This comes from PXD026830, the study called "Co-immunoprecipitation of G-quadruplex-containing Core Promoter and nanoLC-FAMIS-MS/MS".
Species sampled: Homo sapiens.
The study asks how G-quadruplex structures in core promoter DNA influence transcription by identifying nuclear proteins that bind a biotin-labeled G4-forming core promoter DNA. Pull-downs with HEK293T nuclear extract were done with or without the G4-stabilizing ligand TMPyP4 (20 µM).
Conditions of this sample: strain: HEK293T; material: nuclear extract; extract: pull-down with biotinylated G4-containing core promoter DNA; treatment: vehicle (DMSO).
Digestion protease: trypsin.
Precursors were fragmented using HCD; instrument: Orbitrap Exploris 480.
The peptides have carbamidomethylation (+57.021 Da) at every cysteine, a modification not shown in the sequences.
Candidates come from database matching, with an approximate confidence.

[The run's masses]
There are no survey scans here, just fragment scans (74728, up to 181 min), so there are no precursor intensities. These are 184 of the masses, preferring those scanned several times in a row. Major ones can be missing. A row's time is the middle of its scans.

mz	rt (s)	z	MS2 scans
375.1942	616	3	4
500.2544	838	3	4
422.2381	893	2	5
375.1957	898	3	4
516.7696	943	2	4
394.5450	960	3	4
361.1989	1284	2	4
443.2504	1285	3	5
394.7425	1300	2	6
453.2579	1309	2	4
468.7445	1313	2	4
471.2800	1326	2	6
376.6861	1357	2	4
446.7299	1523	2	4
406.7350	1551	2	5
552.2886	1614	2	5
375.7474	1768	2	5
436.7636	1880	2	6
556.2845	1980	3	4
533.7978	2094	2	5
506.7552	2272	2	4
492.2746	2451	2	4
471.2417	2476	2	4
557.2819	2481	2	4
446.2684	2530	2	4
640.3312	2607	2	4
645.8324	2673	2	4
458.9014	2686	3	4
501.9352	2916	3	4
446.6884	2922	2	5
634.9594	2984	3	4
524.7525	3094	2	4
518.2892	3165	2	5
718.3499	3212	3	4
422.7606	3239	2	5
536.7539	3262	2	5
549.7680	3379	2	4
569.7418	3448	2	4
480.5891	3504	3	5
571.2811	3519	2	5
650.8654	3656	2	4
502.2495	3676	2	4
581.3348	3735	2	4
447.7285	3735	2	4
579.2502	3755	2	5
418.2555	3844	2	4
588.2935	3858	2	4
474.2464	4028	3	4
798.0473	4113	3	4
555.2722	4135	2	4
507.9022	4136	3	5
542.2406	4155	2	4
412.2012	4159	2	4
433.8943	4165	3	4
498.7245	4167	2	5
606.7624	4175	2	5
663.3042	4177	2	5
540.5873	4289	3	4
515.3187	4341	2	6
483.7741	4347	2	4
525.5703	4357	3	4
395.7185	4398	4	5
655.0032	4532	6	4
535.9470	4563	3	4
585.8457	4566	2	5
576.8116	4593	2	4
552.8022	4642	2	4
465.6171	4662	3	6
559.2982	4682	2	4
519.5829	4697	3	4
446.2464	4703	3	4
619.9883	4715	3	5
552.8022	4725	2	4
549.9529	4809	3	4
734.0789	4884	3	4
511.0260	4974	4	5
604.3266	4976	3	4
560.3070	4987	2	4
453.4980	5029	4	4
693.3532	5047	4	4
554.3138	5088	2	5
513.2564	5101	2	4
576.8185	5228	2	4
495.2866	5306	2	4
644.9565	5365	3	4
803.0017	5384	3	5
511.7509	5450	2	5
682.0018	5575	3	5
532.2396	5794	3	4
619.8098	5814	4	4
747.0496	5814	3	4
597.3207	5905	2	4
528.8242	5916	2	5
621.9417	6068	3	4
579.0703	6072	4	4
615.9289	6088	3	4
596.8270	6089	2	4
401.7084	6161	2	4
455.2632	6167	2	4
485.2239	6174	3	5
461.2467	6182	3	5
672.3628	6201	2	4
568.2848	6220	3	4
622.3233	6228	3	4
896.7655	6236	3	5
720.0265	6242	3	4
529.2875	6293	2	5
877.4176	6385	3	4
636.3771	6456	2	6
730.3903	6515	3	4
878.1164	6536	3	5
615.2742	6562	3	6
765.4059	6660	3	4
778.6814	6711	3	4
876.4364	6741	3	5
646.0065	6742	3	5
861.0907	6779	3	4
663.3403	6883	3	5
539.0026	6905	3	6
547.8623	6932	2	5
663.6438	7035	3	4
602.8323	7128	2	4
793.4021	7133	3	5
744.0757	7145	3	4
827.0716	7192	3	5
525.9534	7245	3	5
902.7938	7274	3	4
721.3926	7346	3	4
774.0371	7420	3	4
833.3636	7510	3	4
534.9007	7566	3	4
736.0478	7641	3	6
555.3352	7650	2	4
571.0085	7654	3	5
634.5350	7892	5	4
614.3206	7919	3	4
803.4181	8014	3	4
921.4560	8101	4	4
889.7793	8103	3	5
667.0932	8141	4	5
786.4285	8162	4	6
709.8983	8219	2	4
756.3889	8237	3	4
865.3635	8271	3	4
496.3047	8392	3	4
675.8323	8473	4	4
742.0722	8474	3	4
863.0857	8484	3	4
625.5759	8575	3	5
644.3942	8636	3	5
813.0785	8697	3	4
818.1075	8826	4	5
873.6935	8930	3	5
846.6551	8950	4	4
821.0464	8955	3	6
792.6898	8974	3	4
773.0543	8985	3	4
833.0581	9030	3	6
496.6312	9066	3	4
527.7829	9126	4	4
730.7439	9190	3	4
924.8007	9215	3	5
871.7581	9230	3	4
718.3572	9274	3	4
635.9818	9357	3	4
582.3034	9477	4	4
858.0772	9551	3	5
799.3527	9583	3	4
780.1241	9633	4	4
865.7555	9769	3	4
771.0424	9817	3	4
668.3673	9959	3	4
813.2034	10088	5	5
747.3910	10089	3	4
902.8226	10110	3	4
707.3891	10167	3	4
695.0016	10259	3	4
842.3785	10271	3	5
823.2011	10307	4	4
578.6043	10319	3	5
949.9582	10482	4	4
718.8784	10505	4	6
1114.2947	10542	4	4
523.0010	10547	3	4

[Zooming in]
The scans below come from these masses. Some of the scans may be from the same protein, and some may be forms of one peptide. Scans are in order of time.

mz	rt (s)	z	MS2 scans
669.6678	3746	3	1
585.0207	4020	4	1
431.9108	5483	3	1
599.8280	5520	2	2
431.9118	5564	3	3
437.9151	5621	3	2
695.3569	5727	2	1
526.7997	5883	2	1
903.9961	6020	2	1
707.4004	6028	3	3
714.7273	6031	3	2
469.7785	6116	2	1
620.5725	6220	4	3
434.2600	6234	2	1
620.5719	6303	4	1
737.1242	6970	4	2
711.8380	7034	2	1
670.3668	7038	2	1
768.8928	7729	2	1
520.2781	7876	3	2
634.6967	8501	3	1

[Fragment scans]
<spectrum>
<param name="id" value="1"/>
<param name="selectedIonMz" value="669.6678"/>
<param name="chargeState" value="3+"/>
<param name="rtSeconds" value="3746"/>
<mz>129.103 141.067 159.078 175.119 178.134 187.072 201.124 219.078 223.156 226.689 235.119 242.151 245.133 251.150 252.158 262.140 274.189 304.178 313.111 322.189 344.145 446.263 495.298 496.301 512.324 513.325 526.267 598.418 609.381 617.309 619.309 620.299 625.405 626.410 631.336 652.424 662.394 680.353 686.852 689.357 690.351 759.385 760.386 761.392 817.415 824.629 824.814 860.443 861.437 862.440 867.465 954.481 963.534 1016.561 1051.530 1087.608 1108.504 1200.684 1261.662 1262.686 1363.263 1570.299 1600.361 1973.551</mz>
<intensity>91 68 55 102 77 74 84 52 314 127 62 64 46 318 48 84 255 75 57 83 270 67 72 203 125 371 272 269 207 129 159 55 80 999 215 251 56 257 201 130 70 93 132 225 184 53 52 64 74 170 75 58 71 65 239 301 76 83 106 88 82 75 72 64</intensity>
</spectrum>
Putative peptide: ADSGSSLQPLPHHPFNFR
Chance of being right: 0.90
Protein: Histone-lysine N-methyltransferase PRDM16 (PRDM16, Q9HAZ2)
Peak labels:
159.08	a2
175.12	y1
187.07	b2
304.18	y2-H2O
313.11	b4-H2O
322.19	y2
526.27	y8 2+
631.34	y10 2+
680.35	y5
686.85	y11-NH3 2+
817.42	y6
954.48	y7
1051.53	y8
1261.66	y10
Another precursor seems to contribute: HLAGLGLTEAIDK [z=2] - b2 251.15, y2 262.14, y4 446.26, b10 963.53, y10 1016.56, y11 1087.61, y12 1200.68

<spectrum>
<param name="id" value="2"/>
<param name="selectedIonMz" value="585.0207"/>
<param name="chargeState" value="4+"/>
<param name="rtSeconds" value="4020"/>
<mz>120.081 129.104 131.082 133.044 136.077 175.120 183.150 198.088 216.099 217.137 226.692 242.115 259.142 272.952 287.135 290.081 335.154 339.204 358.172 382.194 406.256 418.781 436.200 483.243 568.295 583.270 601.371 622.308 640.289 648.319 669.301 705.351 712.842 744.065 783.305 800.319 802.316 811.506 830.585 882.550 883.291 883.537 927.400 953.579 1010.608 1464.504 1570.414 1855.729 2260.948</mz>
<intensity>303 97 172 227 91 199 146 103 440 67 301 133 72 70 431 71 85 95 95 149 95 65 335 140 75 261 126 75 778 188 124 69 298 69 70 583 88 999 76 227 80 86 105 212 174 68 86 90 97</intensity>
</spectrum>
Putative peptide: MIHTGEKPLQCEICGFTCR
Chance of being right: 0.99
Protein: E3 ubiquitin-protein ligase ZFP91 (ZFP91, Q96JP5)
Peak labels:
120.08	immonium F
133.04	immonium C(cam)
175.12	y1
217.14	a2
290.08	internal CE
335.15	y2
339.20	internal PLQ
382.19	b3
436.20	y3
483.24	b4
568.30	b10 2+
583.27	y4
640.29	y5
648.32	b11 2+
669.30	b6
712.84	b12 2+
783.31	y6-NH3
800.32	y6

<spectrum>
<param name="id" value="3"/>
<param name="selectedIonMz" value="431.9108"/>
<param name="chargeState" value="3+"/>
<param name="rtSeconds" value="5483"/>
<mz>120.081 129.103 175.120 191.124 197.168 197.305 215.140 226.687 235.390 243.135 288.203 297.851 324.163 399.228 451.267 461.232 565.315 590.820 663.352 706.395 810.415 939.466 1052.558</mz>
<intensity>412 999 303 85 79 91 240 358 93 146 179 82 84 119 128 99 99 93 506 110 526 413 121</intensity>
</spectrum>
Putative peptide: IKLEFET(-18.01)YLR
Chance of being right: 0.60
Close rivals: IKLEFE(-18.01)TYLR (prob. 0.30)
Too few site-determining ions to place the modification firmly.
Protein: DNA repair protein complementing XP-C cells (XPC, Q01831)
Peak labels (best match):
120.08	immonium F
175.12	y1
215.14	internal LE-CO
243.14	internal LE
288.20	y2
451.27	y3
461.23	y7-H2O 2+
590.82	y9 2+
663.35	y5
810.42	y6
939.47	y7
1052.56	y8

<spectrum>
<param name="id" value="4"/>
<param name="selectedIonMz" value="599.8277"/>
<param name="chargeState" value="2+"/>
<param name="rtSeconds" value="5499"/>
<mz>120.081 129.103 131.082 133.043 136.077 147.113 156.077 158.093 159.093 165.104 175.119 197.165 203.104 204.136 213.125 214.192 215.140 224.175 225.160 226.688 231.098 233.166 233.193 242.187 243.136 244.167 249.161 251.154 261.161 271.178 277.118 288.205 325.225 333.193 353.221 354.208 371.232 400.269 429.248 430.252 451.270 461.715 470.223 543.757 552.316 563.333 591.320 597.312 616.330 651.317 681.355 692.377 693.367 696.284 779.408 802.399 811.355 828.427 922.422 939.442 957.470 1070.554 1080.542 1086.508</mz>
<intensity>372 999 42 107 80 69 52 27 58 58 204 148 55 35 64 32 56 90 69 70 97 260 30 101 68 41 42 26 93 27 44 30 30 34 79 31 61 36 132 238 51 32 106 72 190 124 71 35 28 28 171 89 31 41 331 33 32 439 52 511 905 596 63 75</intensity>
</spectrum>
Putative peptide: KLEFETYLR
Chance of being right: 0.99
Protein: DNA repair protein complementing XP-C cells (XPC, Q01831)
Peak labels:
120.08	immonium F
136.08	immonium Y
158.09	y1-NH3
175.12	y1
203.10	internal ET-CO
214.19	a2
215.14	internal LE-CO
224.18	b2-H2O
225.16	b2-NH3
231.10	internal ET
242.19	b2
243.14	internal LE
271.18	y2-NH3
277.12	internal EF
288.21	y2
353.22	b3-H2O
371.23	b3
451.27	y3
552.32	y4
591.32	p-NH3 2+
681.36	y5
828.43	y6
957.47	y7
1070.55	y8

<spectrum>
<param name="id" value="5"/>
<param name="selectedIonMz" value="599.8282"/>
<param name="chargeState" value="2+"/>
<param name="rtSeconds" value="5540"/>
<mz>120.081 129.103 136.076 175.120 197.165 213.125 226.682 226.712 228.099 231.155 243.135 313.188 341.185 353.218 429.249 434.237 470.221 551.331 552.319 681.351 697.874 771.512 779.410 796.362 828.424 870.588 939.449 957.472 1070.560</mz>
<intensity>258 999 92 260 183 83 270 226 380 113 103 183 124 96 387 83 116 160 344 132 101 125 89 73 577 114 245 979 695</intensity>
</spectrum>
The same precursor as scan 4. Shared peaks include scan 4's y1, y4, y5, y6, y7 and y8.
Putative peptide: KLEFETYLR
Chance of being right: 0.99
Protein: DNA repair protein complementing XP-C cells (XPC, Q01831)
Peak labels:
120.08	immonium F
136.08	immonium Y
175.12	y1
243.14	internal LE
341.19	y5 2+
353.22	b3-H2O
434.24	y3-NH3
552.32	y4
681.35	y5
828.42	y6
957.47	y7
1070.56	y8

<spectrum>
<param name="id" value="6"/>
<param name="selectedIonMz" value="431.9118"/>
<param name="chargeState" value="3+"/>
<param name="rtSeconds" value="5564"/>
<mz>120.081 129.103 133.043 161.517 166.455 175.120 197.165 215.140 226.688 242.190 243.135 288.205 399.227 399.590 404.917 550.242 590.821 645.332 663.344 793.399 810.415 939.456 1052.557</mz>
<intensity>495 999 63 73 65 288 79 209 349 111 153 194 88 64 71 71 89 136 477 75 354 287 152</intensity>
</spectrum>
Relative to scan 4, this peptide measures about 95.07 Da heavier. Shared peaks include scan 4's y1 and y2. Shifted by that mass: that scan's y7 to 1052.56 (y8 here).
Putative peptide: IKLEFET(-18.01)YLR
Chance of being right: 0.60
Close rivals: IKLEFE(-18.01)TYLR (prob. 0.30)
Too few site-determining ions to place the modification firmly.
Protein: DNA repair protein complementing XP-C cells (XPC, Q01831)
Peak labels (best match):
120.08	immonium F
175.12	y1
215.14	internal LE-CO
242.19	b2
243.14	internal LE
288.21	y2
590.82	y9 2+
645.33	y5-H2O
663.34	y5
793.40	y6-NH3
810.42	y6
939.46	y7
1052.56	y8

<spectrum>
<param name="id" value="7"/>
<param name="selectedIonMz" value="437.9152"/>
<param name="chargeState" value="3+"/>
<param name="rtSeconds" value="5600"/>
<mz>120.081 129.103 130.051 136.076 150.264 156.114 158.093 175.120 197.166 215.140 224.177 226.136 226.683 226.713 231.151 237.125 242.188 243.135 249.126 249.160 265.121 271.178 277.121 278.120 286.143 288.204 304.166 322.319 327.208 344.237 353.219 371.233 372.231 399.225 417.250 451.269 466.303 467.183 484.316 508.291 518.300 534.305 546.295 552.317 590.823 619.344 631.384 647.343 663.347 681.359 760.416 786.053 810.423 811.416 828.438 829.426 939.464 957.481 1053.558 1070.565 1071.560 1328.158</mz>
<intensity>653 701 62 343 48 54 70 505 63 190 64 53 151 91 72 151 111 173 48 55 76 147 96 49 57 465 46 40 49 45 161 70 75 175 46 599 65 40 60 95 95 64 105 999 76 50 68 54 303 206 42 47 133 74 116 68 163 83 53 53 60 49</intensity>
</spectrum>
Relative to scan 5, the neutral mass is about 113.08 Da heavier. Recurring here: that scan's y1, y4, y5, y7 and y8.
Putative peptide: IKLEFETYLR
Chance of being right: 0.95
Protein: DNA repair protein complementing XP-C cells (XPC, Q01831)
Peak labels:
120.08	immonium F
136.08	immonium Y
158.09	y1-NH3
175.12	y1
215.14	internal LE-CO
224.18	b2-H2O
226.14	y3 2+
237.13	internal TY-CO
242.19	b2
243.14	internal LE
249.13	internal EF-CO
265.12	internal TY
271.18	y2-NH3
277.12	internal EF
288.20	y2
353.22	internal KLE-H2O
371.23	internal KLE
451.27	y3
466.30	b4-H2O
484.32	b4
518.30	internal KLEF
534.31	y4-H2O
552.32	y4
590.82	y9-H2O 2+
631.38	b5
663.35	y5-H2O
681.36	y5
810.42	y6-H2O
939.46	y7-H2O
957.48	y7
1070.57	y8
1071.56	y8 iso1

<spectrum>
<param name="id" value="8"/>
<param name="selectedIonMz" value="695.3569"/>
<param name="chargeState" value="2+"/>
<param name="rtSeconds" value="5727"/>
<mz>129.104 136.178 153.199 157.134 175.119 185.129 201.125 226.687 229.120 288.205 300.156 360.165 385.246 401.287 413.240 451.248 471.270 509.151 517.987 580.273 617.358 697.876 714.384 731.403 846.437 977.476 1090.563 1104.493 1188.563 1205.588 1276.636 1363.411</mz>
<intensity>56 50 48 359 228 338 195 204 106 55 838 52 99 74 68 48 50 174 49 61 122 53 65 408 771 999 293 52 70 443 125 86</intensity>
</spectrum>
Putative peptide: LADLMDNSELIR
Chance of being right: 0.99
Protein: 116 kDa U5 small nuclear ribonucleoprotein component (EFTUD2, Q15029)
Peak labels:
157.13	a2
175.12	y1
185.13	b2
201.13	internal DL-CO
229.12	internal DL
288.21	y2
300.16	b3
385.25	a4
401.29	y3
413.24	b4
617.36	y5
714.38	y6-NH3
731.40	y6
846.44	y7
977.48	y8
1090.56	y9
1188.56	y10-NH3
1205.59	y10
1276.64	y11

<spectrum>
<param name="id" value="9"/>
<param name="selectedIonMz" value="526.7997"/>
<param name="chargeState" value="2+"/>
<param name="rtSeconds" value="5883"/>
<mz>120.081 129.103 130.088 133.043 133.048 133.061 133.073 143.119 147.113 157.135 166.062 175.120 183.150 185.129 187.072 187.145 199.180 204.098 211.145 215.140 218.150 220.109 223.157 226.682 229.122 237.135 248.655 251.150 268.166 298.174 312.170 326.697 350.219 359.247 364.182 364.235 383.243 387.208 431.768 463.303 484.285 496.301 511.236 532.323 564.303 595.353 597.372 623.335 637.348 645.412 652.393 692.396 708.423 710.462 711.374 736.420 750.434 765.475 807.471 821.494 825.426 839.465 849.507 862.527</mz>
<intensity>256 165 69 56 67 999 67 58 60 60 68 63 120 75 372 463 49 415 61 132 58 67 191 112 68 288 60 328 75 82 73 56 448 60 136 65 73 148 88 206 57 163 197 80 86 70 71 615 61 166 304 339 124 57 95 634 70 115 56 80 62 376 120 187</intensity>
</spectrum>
Putative peptide: VHLLCLLAN
Chance of being right: 0.99
Protein: DNA repair protein complementing XP-C cells (XPC, Q01831)
Peak labels:
133.04	immonium C(cam)
133.06	y1
187.07	y2-NH3
204.10	y2
237.14	b2
312.17	b5 2+
350.22	b3
364.24	internal HLL
387.21	internal LLC
463.30	b4
623.34	b5
708.42	a6
736.42	b6
849.51	b7

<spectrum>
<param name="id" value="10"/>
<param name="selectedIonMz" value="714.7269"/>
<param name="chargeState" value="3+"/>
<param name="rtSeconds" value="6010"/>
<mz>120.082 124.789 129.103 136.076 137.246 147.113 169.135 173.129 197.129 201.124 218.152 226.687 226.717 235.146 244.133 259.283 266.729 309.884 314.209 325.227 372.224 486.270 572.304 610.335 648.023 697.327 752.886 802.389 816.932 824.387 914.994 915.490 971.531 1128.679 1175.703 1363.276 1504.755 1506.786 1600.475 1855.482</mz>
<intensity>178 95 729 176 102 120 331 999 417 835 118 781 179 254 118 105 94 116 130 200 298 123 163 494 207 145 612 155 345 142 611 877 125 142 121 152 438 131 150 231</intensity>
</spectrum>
Putative peptide: SLLPVKPVEIEIETPEQAK + a sodium ion in place of a proton (+21.982 Da) (site open)
Chance of being right: 0.90
Protein: DNA repair protein complementing XP-C cells (XPC, Q01831)
Peak labels:
129.10	y1-H2O
147.11	y1
169.14	internal PV-CO
173.13	a2
197.13	internal PV
201.12	b2
218.15	y2
314.21	b3
325.23	internal PVK
572.30	y5
648.02	y17 3+
752.89	y13 2+
802.39	y7
816.93	y14 2+
914.99	y16 2+
915.49	y8
971.53	y17 2+
1504.76	y13

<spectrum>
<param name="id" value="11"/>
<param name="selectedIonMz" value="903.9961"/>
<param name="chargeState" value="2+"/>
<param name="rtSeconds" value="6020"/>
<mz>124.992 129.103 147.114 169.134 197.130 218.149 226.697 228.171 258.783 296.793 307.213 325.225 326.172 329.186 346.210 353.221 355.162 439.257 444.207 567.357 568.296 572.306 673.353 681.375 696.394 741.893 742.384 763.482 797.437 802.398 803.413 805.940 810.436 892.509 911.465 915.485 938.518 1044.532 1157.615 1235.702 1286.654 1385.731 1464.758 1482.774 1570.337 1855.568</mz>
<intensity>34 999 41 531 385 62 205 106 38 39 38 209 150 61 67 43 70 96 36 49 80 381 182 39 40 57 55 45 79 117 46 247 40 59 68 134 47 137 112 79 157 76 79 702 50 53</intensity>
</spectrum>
Compared with scan 10, this peptide measures about 335.18 Da lighter. The peaks in common include that scan's y1, y2, y5, y7 and y8.
Putative peptide: PVKPVEIEIETPEQAK
Chance of being right: 0.99
Protein: DNA repair protein complementing XP-C cells (XPC, Q01831)
Peak labels:
129.10	y1-H2O
147.11	y1
169.13	a2
197.13	b2
218.15	y2
228.17	internal VK
307.21	b3-H2O
325.23	b3
326.17	internal PVE
329.19	y3-NH3
346.21	y3
355.16	internal PEQ
439.26	internal PVEI
572.31	y5
673.35	y6
741.89	y13 2+
763.48	b7
797.44	y14-NH3 2+
802.40	y7
805.94	y14 2+
892.51	b8
915.49	y8
1044.53	y9
1157.62	y10
1235.70	b11
1286.65	y11
1385.73	y12
1464.76	y13-H2O
1482.77	y13

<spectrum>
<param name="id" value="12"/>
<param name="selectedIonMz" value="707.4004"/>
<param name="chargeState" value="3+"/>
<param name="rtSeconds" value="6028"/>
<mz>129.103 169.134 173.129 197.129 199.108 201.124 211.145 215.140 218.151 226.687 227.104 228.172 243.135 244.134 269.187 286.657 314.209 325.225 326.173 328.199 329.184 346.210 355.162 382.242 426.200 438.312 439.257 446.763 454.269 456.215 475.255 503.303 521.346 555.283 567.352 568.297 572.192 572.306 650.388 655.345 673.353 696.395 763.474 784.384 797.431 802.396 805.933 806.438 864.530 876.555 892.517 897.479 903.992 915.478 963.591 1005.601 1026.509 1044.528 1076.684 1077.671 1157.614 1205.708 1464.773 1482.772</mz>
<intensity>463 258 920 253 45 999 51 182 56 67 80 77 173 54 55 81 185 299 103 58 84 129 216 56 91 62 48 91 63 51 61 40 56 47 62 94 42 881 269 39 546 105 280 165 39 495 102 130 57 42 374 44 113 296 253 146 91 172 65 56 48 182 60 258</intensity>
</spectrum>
Compared with scan 10, this peptide measures about 21.98 Da lighter. The peaks in common include scan 10's b2, b3, y2, y5, y7 and y8. Moved by the same mass, divided by the ion's charge: that scan's y13 to 1482.77, y14 2+ to 805.93, y16 2+ to 903.99.
Putative peptide: SLLPVKPVEIEIETPEQAK
Chance of being right: 0.99
Protein: DNA repair protein complementing XP-C cells (XPC, Q01831)
Peak labels:
129.10	y1-H2O
169.13	internal PV-CO
173.13	a2
197.13	internal PV
199.11	internal TP
201.12	b2
211.15	internal LP
215.14	internal EI-CO
218.15	y2
227.10	internal PE
228.17	internal VK
243.14	internal EI
286.66	y5 2+
314.21	b3
325.23	internal PVK
326.17	internal PVE
328.20	y3-H2O
329.18	y3-NH3
346.21	y3
355.16	internal PEQ
426.20	internal PEQA
438.31	internal LPVK
439.26	internal PVEI
454.27	internal KPVE
475.26	y4
521.35	internal PVKPV
555.28	y5-NH3
568.30	internal PVEIE
572.31	y5
650.39	internal PVKPVE
655.35	y6-H2O
673.35	y6
784.38	y7-H2O
797.43	y14-NH3 2+
802.40	y7
805.93	y14 2+
806.44	y14 2+ iso1
897.48	y8-H2O
903.99	y16 2+
915.48	y8
963.59	b9
1026.51	y9-H2O
1044.53	y9
1076.68	b10
1157.61	y10
1205.71	b11
1464.77	y13-H2O
1482.77	y13

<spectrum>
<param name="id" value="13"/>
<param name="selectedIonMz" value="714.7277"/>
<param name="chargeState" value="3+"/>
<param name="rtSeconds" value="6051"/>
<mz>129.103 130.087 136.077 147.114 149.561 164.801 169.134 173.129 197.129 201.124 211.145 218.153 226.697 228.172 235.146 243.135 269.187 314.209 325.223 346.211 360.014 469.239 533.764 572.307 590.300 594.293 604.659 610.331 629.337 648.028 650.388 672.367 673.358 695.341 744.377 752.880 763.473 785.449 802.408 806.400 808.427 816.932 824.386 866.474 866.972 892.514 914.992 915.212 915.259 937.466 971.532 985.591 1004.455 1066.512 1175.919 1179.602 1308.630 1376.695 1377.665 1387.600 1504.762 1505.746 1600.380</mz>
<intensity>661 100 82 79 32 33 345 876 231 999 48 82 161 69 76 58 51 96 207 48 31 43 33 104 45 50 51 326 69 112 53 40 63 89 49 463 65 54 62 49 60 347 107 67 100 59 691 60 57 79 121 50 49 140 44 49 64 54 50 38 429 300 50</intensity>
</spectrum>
The same precursor as scan 10. A modification may sit on another residue here, which would move the fragments between the two sites. The peaks in common include scan 10's y2, y5, y13, y13 2+, y14 2+, y16 2+, y17 2+ and y17 3+.
Putative peptide: SLLPVKPVEIEIETPEQAK + a sodium ion in place of a proton (+21.982 Da) (site open)
Chance of being right: 0.90
Protein: DNA repair protein complementing XP-C cells (XPC, Q01831)
Peak labels:
129.10	y1-H2O
130.09	y1-NH3
147.11	y1
169.13	internal PV-CO
173.13	a2
197.13	internal PV
201.12	b2
211.15	internal LP
218.15	y2
228.17	internal VK
243.14	internal EI
314.21	b3
325.22	internal PVK
346.21	y3
469.24	y8 2+
533.76	y9 2+
572.31	y5
590.30	y10 2+
610.33	y16 3+
648.03	y17 3+
650.39	internal PVKPVE
673.36	y6
695.34	y12-H2O 2+
744.38	y13-NH3 2+
752.88	y13 2+
808.43	y14-NH3 2+
816.93	y14 2+
824.39	y7
866.47	y15 2+
866.97	y15 2+ iso1
914.99	y16 2+
937.47	y8
971.53	y17 2+
1066.51	y9
1179.60	y10
1308.63	y11
1504.76	y13

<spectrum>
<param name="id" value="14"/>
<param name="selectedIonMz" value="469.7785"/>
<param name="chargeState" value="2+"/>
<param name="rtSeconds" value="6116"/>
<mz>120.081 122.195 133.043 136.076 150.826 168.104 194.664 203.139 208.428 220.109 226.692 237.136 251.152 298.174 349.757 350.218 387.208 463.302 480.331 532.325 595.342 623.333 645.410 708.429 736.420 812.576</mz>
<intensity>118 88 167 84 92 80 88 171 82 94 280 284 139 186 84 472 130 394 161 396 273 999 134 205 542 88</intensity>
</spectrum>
Relative to scan 9, this peptide measures about 114.04 Da lighter. The peaks in common include that scan's b2, b3, b4, b5 and b6.
Putative peptide: VHLLCLLA
Chance of being right: 0.98
Protein: DNA repair protein complementing XP-C cells (XPC, Q01831)
Peak labels:
133.04	immonium C(cam)
203.14	y2
237.14	b2
251.15	internal HL
350.22	b3
387.21	internal LLC
463.30	b4
595.34	a5
623.33	b5
736.42	b6

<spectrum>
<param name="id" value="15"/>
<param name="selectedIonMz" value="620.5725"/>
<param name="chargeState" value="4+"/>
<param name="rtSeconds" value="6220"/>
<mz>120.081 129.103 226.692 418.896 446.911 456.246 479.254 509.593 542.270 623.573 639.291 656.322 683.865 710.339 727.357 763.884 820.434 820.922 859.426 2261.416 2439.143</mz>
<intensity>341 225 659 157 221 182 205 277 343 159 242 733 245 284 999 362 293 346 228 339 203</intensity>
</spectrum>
Putative peptide: GVHEDTHKVHLLCLLANGFYR
Chance of being right: 0.90
Protein: DNA repair protein complementing XP-C cells (XPC, Q01831)
Peak labels:
120.08	immonium F
129.10	a2
456.25	b12 3+
509.59	b13 3+
542.27	y4
639.29	y5-NH3
656.32	y5
683.87	b12 2+
710.34	y6-NH3
727.36	y6
763.88	b13 2+
820.43	b14 2+

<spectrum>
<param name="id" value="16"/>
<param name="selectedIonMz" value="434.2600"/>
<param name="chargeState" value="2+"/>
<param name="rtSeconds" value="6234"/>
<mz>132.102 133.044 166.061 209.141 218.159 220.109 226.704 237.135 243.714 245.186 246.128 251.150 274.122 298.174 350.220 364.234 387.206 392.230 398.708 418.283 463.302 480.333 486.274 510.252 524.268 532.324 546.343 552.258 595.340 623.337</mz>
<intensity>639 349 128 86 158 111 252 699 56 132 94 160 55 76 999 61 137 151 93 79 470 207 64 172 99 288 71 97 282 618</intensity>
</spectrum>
Relative to scan 14, the neutral mass is about 71.04 Da lighter. Recurring here: that scan's b2, b3, b4 and b5. Moved by the same mass: that scan's y2 to 132.10 (y1 here).
Putative peptide: VHLLCLL
Chance of being right: 0.98
Protein: DNA repair protein complementing XP-C cells (XPC, Q01831)
Peak labels:
132.10	y1
133.04	immonium C(cam)
209.14	a2
237.14	b2
245.19	y2
246.13	internal LC-CO
251.15	internal HL
274.12	internal LC
350.22	b3
364.23	internal HLL
387.21	y3-H2O
463.30	b4
524.27	internal HLLC
595.34	a5
623.34	b5

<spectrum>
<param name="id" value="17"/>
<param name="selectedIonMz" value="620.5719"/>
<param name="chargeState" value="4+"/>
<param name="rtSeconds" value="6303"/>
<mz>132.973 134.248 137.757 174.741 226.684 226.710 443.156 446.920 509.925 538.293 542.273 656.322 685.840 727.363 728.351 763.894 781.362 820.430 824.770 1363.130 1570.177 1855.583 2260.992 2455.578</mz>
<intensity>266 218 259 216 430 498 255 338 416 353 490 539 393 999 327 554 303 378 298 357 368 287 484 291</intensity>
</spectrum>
Same precursor as scan 15. Recurring here: that scan's b13 2+, b14 2+, y4, y5 and y6.
Putative peptide: GVHEDTHKVHLLCLLANGFYR
Chance of being right: 0.90
Protein: DNA repair protein complementing XP-C cells (XPC, Q01831)
Peak labels:
542.27	y4
656.32	y5
727.36	y6
763.89	b13 2+
820.43	b14 2+

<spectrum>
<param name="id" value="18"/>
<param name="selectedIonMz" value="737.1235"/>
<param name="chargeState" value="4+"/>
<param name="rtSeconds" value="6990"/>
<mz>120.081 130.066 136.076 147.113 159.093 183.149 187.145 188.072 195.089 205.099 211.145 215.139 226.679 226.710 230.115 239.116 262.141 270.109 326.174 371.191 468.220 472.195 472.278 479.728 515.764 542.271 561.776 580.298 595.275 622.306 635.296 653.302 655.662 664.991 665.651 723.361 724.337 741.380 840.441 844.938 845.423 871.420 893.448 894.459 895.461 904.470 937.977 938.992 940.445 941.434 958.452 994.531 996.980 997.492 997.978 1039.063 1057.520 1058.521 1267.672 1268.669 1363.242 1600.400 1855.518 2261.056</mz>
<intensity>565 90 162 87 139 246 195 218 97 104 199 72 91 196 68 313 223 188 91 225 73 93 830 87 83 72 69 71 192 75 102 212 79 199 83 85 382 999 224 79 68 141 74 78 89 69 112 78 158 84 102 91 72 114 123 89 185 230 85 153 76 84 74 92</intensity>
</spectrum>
Putative peptide: THTQGQAFSLSVFHHWQIVPGDPLDK
Chance of being right: 0.99
Protein: 116 kDa U5 small nuclear ribonucleoprotein component (EFTUD2, Q15029)
Peak labels:
120.08	immonium F
147.11	y1
159.09	immonium W
183.15	internal PL-CO
211.15	internal PL
230.12	internal TQ
239.12	b2
262.14	y2
270.11	internal PGD
326.17	internal DPL
371.19	y7 2+
468.22	b4
472.28	y4
479.73	b9 2+
595.28	internal PGDPLD
622.31	b16 3+
635.30	b6-H2O
653.30	b6
664.99	b17 3+
723.36	y7-H2O
724.34	b7
741.38	y7
840.44	y8
844.94	y14 2+
871.42	b8
894.46	y15 2+
895.46	b24 3+
937.98	y16 2+
940.45	b9-H2O
958.45	b9
994.53	y17 2+
996.98	b17 2+
1267.67	y11

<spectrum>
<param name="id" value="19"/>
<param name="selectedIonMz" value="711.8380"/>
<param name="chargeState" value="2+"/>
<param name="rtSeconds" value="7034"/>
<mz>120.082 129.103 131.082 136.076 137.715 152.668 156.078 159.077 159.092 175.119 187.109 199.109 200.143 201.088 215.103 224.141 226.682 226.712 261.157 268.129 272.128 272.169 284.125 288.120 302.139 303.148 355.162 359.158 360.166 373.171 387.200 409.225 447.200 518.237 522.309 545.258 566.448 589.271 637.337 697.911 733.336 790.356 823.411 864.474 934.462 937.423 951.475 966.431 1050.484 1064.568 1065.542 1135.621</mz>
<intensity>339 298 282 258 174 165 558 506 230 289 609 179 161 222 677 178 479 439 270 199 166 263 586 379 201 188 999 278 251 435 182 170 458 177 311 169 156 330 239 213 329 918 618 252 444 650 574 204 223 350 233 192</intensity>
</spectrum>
Putative peptide: DVSALFGGSAASGFH
Chance of being right: 0.99
Protein: Histone acetyltransferase KAT6A (KAT6A, Q92794)
Peak labels:
120.08	immonium F
131.08	internal SA-CO
156.08	y1
159.08	internal SA
187.11	a2
215.10	b2
284.13	b3-H2O
302.14	b3
303.15	y2
355.16	b4-H2O
360.17	y3
373.17	b4
447.20	y4
518.24	y5
589.27	y6
733.34	y8
790.36	y9
937.42	y10
1050.48	y11

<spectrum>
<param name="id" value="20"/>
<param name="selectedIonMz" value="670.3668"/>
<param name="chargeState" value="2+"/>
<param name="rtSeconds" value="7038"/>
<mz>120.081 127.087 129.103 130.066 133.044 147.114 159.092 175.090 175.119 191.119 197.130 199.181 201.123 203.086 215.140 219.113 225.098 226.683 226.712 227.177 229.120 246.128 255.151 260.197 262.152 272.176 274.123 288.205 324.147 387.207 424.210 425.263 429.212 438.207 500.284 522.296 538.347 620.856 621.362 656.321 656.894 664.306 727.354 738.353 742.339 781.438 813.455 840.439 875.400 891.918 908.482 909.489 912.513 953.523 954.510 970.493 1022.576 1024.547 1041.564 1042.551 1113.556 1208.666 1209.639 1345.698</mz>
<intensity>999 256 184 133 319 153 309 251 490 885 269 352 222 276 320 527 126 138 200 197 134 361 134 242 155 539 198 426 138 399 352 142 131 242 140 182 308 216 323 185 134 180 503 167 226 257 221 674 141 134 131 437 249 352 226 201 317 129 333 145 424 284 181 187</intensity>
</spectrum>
Putative peptide: LLCLLANGFYR
Chance of being right: 0.90
Protein: DNA repair protein complementing XP-C cells (XPC, Q01831)
Peak labels:
120.08	immonium F
133.04	immonium C(cam)
175.12	y1
199.18	a2
227.18	b2
387.21	b3
656.32	y5
727.35	y6
781.44	b7-NH3
840.44	y7
953.52	y8
1113.56	y9

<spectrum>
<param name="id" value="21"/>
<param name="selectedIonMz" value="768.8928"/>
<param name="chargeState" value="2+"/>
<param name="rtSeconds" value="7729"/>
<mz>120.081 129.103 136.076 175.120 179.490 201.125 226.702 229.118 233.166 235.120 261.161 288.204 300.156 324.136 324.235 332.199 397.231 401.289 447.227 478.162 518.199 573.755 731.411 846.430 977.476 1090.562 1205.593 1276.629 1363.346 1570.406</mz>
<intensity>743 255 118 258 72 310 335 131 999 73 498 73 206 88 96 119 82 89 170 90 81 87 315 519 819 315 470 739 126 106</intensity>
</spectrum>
Relative to scan 8, this peptide measures about 147.07 Da heavier. The peaks in common include scan 8's y2, y3, y6, y7, y8, y9, y10 and y11. Moved by the same mass: that scan's b2 to 332.20 (b3 here), b3 to 447.23 (b4 here).
Putative peptide: FLADLMDNSELIR
Chance of being right: 0.99
Protein: 116 kDa U5 small nuclear ribonucleoprotein component (EFTUD2, Q15029)
Peak labels:
120.08	immonium F
175.12	y1
201.13	internal DL-CO
229.12	internal DL
233.17	a2
261.16	b2
288.20	y2
300.16	internal LAD
332.20	b3
401.29	y3
447.23	b4
731.41	y6
846.43	y7
977.48	y8
1090.56	y9
1205.59	y10
1276.63	y11

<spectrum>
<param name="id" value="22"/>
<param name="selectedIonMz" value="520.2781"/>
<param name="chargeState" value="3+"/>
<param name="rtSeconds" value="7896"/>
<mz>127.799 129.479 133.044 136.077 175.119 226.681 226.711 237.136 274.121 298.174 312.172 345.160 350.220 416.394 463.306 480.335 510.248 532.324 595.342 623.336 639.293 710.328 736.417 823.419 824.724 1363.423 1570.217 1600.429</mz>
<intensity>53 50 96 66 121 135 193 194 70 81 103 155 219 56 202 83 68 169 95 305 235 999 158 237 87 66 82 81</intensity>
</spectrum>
Relative to scan 9, this peptide measures about 506.23 Da heavier. The peaks in common include scan 9's b2, b3, b4, b5, b5 2+ and b6. Moved by the same mass: scan 9's y1 to 639.29 (y5 here), y2 to 710.33 (y6 here).
Putative peptide: VHLLCLLAN(-17.03)GFYR
Chance of being right: 0.70
Protein: DNA repair protein complementing XP-C cells (XPC, Q01831), if the peptide is right
Peak labels:
133.04	immonium C(cam)
136.08	immonium Y
175.12	y1
237.14	b2
274.12	internal LC
312.17	b5 2+
350.22	b3
463.31	b4
595.34	a5
623.34	b5
639.29	y5
710.33	y6
736.42	b6
823.42	y7

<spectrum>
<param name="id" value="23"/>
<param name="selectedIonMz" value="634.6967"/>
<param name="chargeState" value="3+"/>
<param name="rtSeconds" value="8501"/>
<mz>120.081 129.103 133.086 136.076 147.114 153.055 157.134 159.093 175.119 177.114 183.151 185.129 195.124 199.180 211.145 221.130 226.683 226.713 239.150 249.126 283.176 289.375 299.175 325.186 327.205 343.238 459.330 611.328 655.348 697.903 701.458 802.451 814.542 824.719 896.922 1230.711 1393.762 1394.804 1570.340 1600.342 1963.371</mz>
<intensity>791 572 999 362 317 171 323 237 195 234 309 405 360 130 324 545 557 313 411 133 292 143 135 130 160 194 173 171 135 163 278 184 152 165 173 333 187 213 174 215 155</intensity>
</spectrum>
Putative peptide: LANPLYTEWILEAIKK
Chance of being right: 0.99
Protein: Histone acetyltransferase KAT6A (KAT6A, Q92794)
Peak labels:
129.10	y1-H2O
136.08	immonium Y
147.11	y1
157.13	a2
159.09	immonium W
185.13	b2
299.18	b3
325.19	internal NPL
459.33	y4
655.35	b6-NH3
701.46	y6
814.54	y7
1230.71	y10

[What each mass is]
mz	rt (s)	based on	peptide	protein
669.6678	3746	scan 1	ADSGSSLQPLPHHPFNFR	PRDM16
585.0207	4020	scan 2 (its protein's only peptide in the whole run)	MIHTGEKPLQCEICGFTCR	ZFP91 (rests on one peptide)
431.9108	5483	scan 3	IKLEFET(-18.01)YLR (site uncertain)	XPC
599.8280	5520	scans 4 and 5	KLEFETYLR	XPC
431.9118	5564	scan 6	IKLEFET(-18.01)YLR (site uncertain)	XPC
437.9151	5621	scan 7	IKLEFETYLR	XPC
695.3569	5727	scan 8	LADLMDNSELIR	EFTUD2
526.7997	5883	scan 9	VHLLCLLAN	XPC
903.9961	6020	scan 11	PVKPVEIEIETPEQAK	XPC
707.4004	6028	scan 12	SLLPVKPVEIEIETPEQAK	XPC
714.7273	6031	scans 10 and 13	SLLPVKPVEIEIETPEQAK and a sodium ion in place of a proton (+21.982 Da), position not fixed by the fragments	XPC
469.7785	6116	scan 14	VHLLCLLA	XPC
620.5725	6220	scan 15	GVHEDTHKVHLLCLLANGFYR	XPC
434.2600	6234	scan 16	VHLLCLL	XPC
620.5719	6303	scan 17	GVHEDTHKVHLLCLLANGFYR	XPC
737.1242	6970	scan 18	THTQGQAFSLSVFHHWQIVPGDPLDK	EFTUD2
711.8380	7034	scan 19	DVSALFGGSAASGFH	KAT6A
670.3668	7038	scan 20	LLCLLANGFYR	XPC
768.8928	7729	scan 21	FLADLMDNSELIR	EFTUD2
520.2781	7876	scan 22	VHLLCLLAN(-17.03)GFYR (uncertain)	XPC, if the peptide is right
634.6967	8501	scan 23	LANPLYTEWILEAIKK	KAT6A

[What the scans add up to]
- Scans 3, 4, 5, 6, 7, 9, 10, 11, 12, 13, 14, 15, 16, 17 and 20: 9 peptides of DNA repair protein complementing XP-C cells (XPC, Q01831). These scans cover residues 156-174, 182-191 and 200-220 of its 940 residues. Scan 22 may belong here too.
- Scans 8, 18 and 21: 3 peptides of 116 kDa U5 small nuclear ribonucleoprotein component (EFTUD2, Q15029). These scans cover residues 118-130 and 889-914 of its 972 residues.
- Scans 19 and 23: 2 peptides of Histone acetyltransferase KAT6A (KAT6A, Q92794). These scans cover residues 4-19 and 130-144 of its 2004 residues.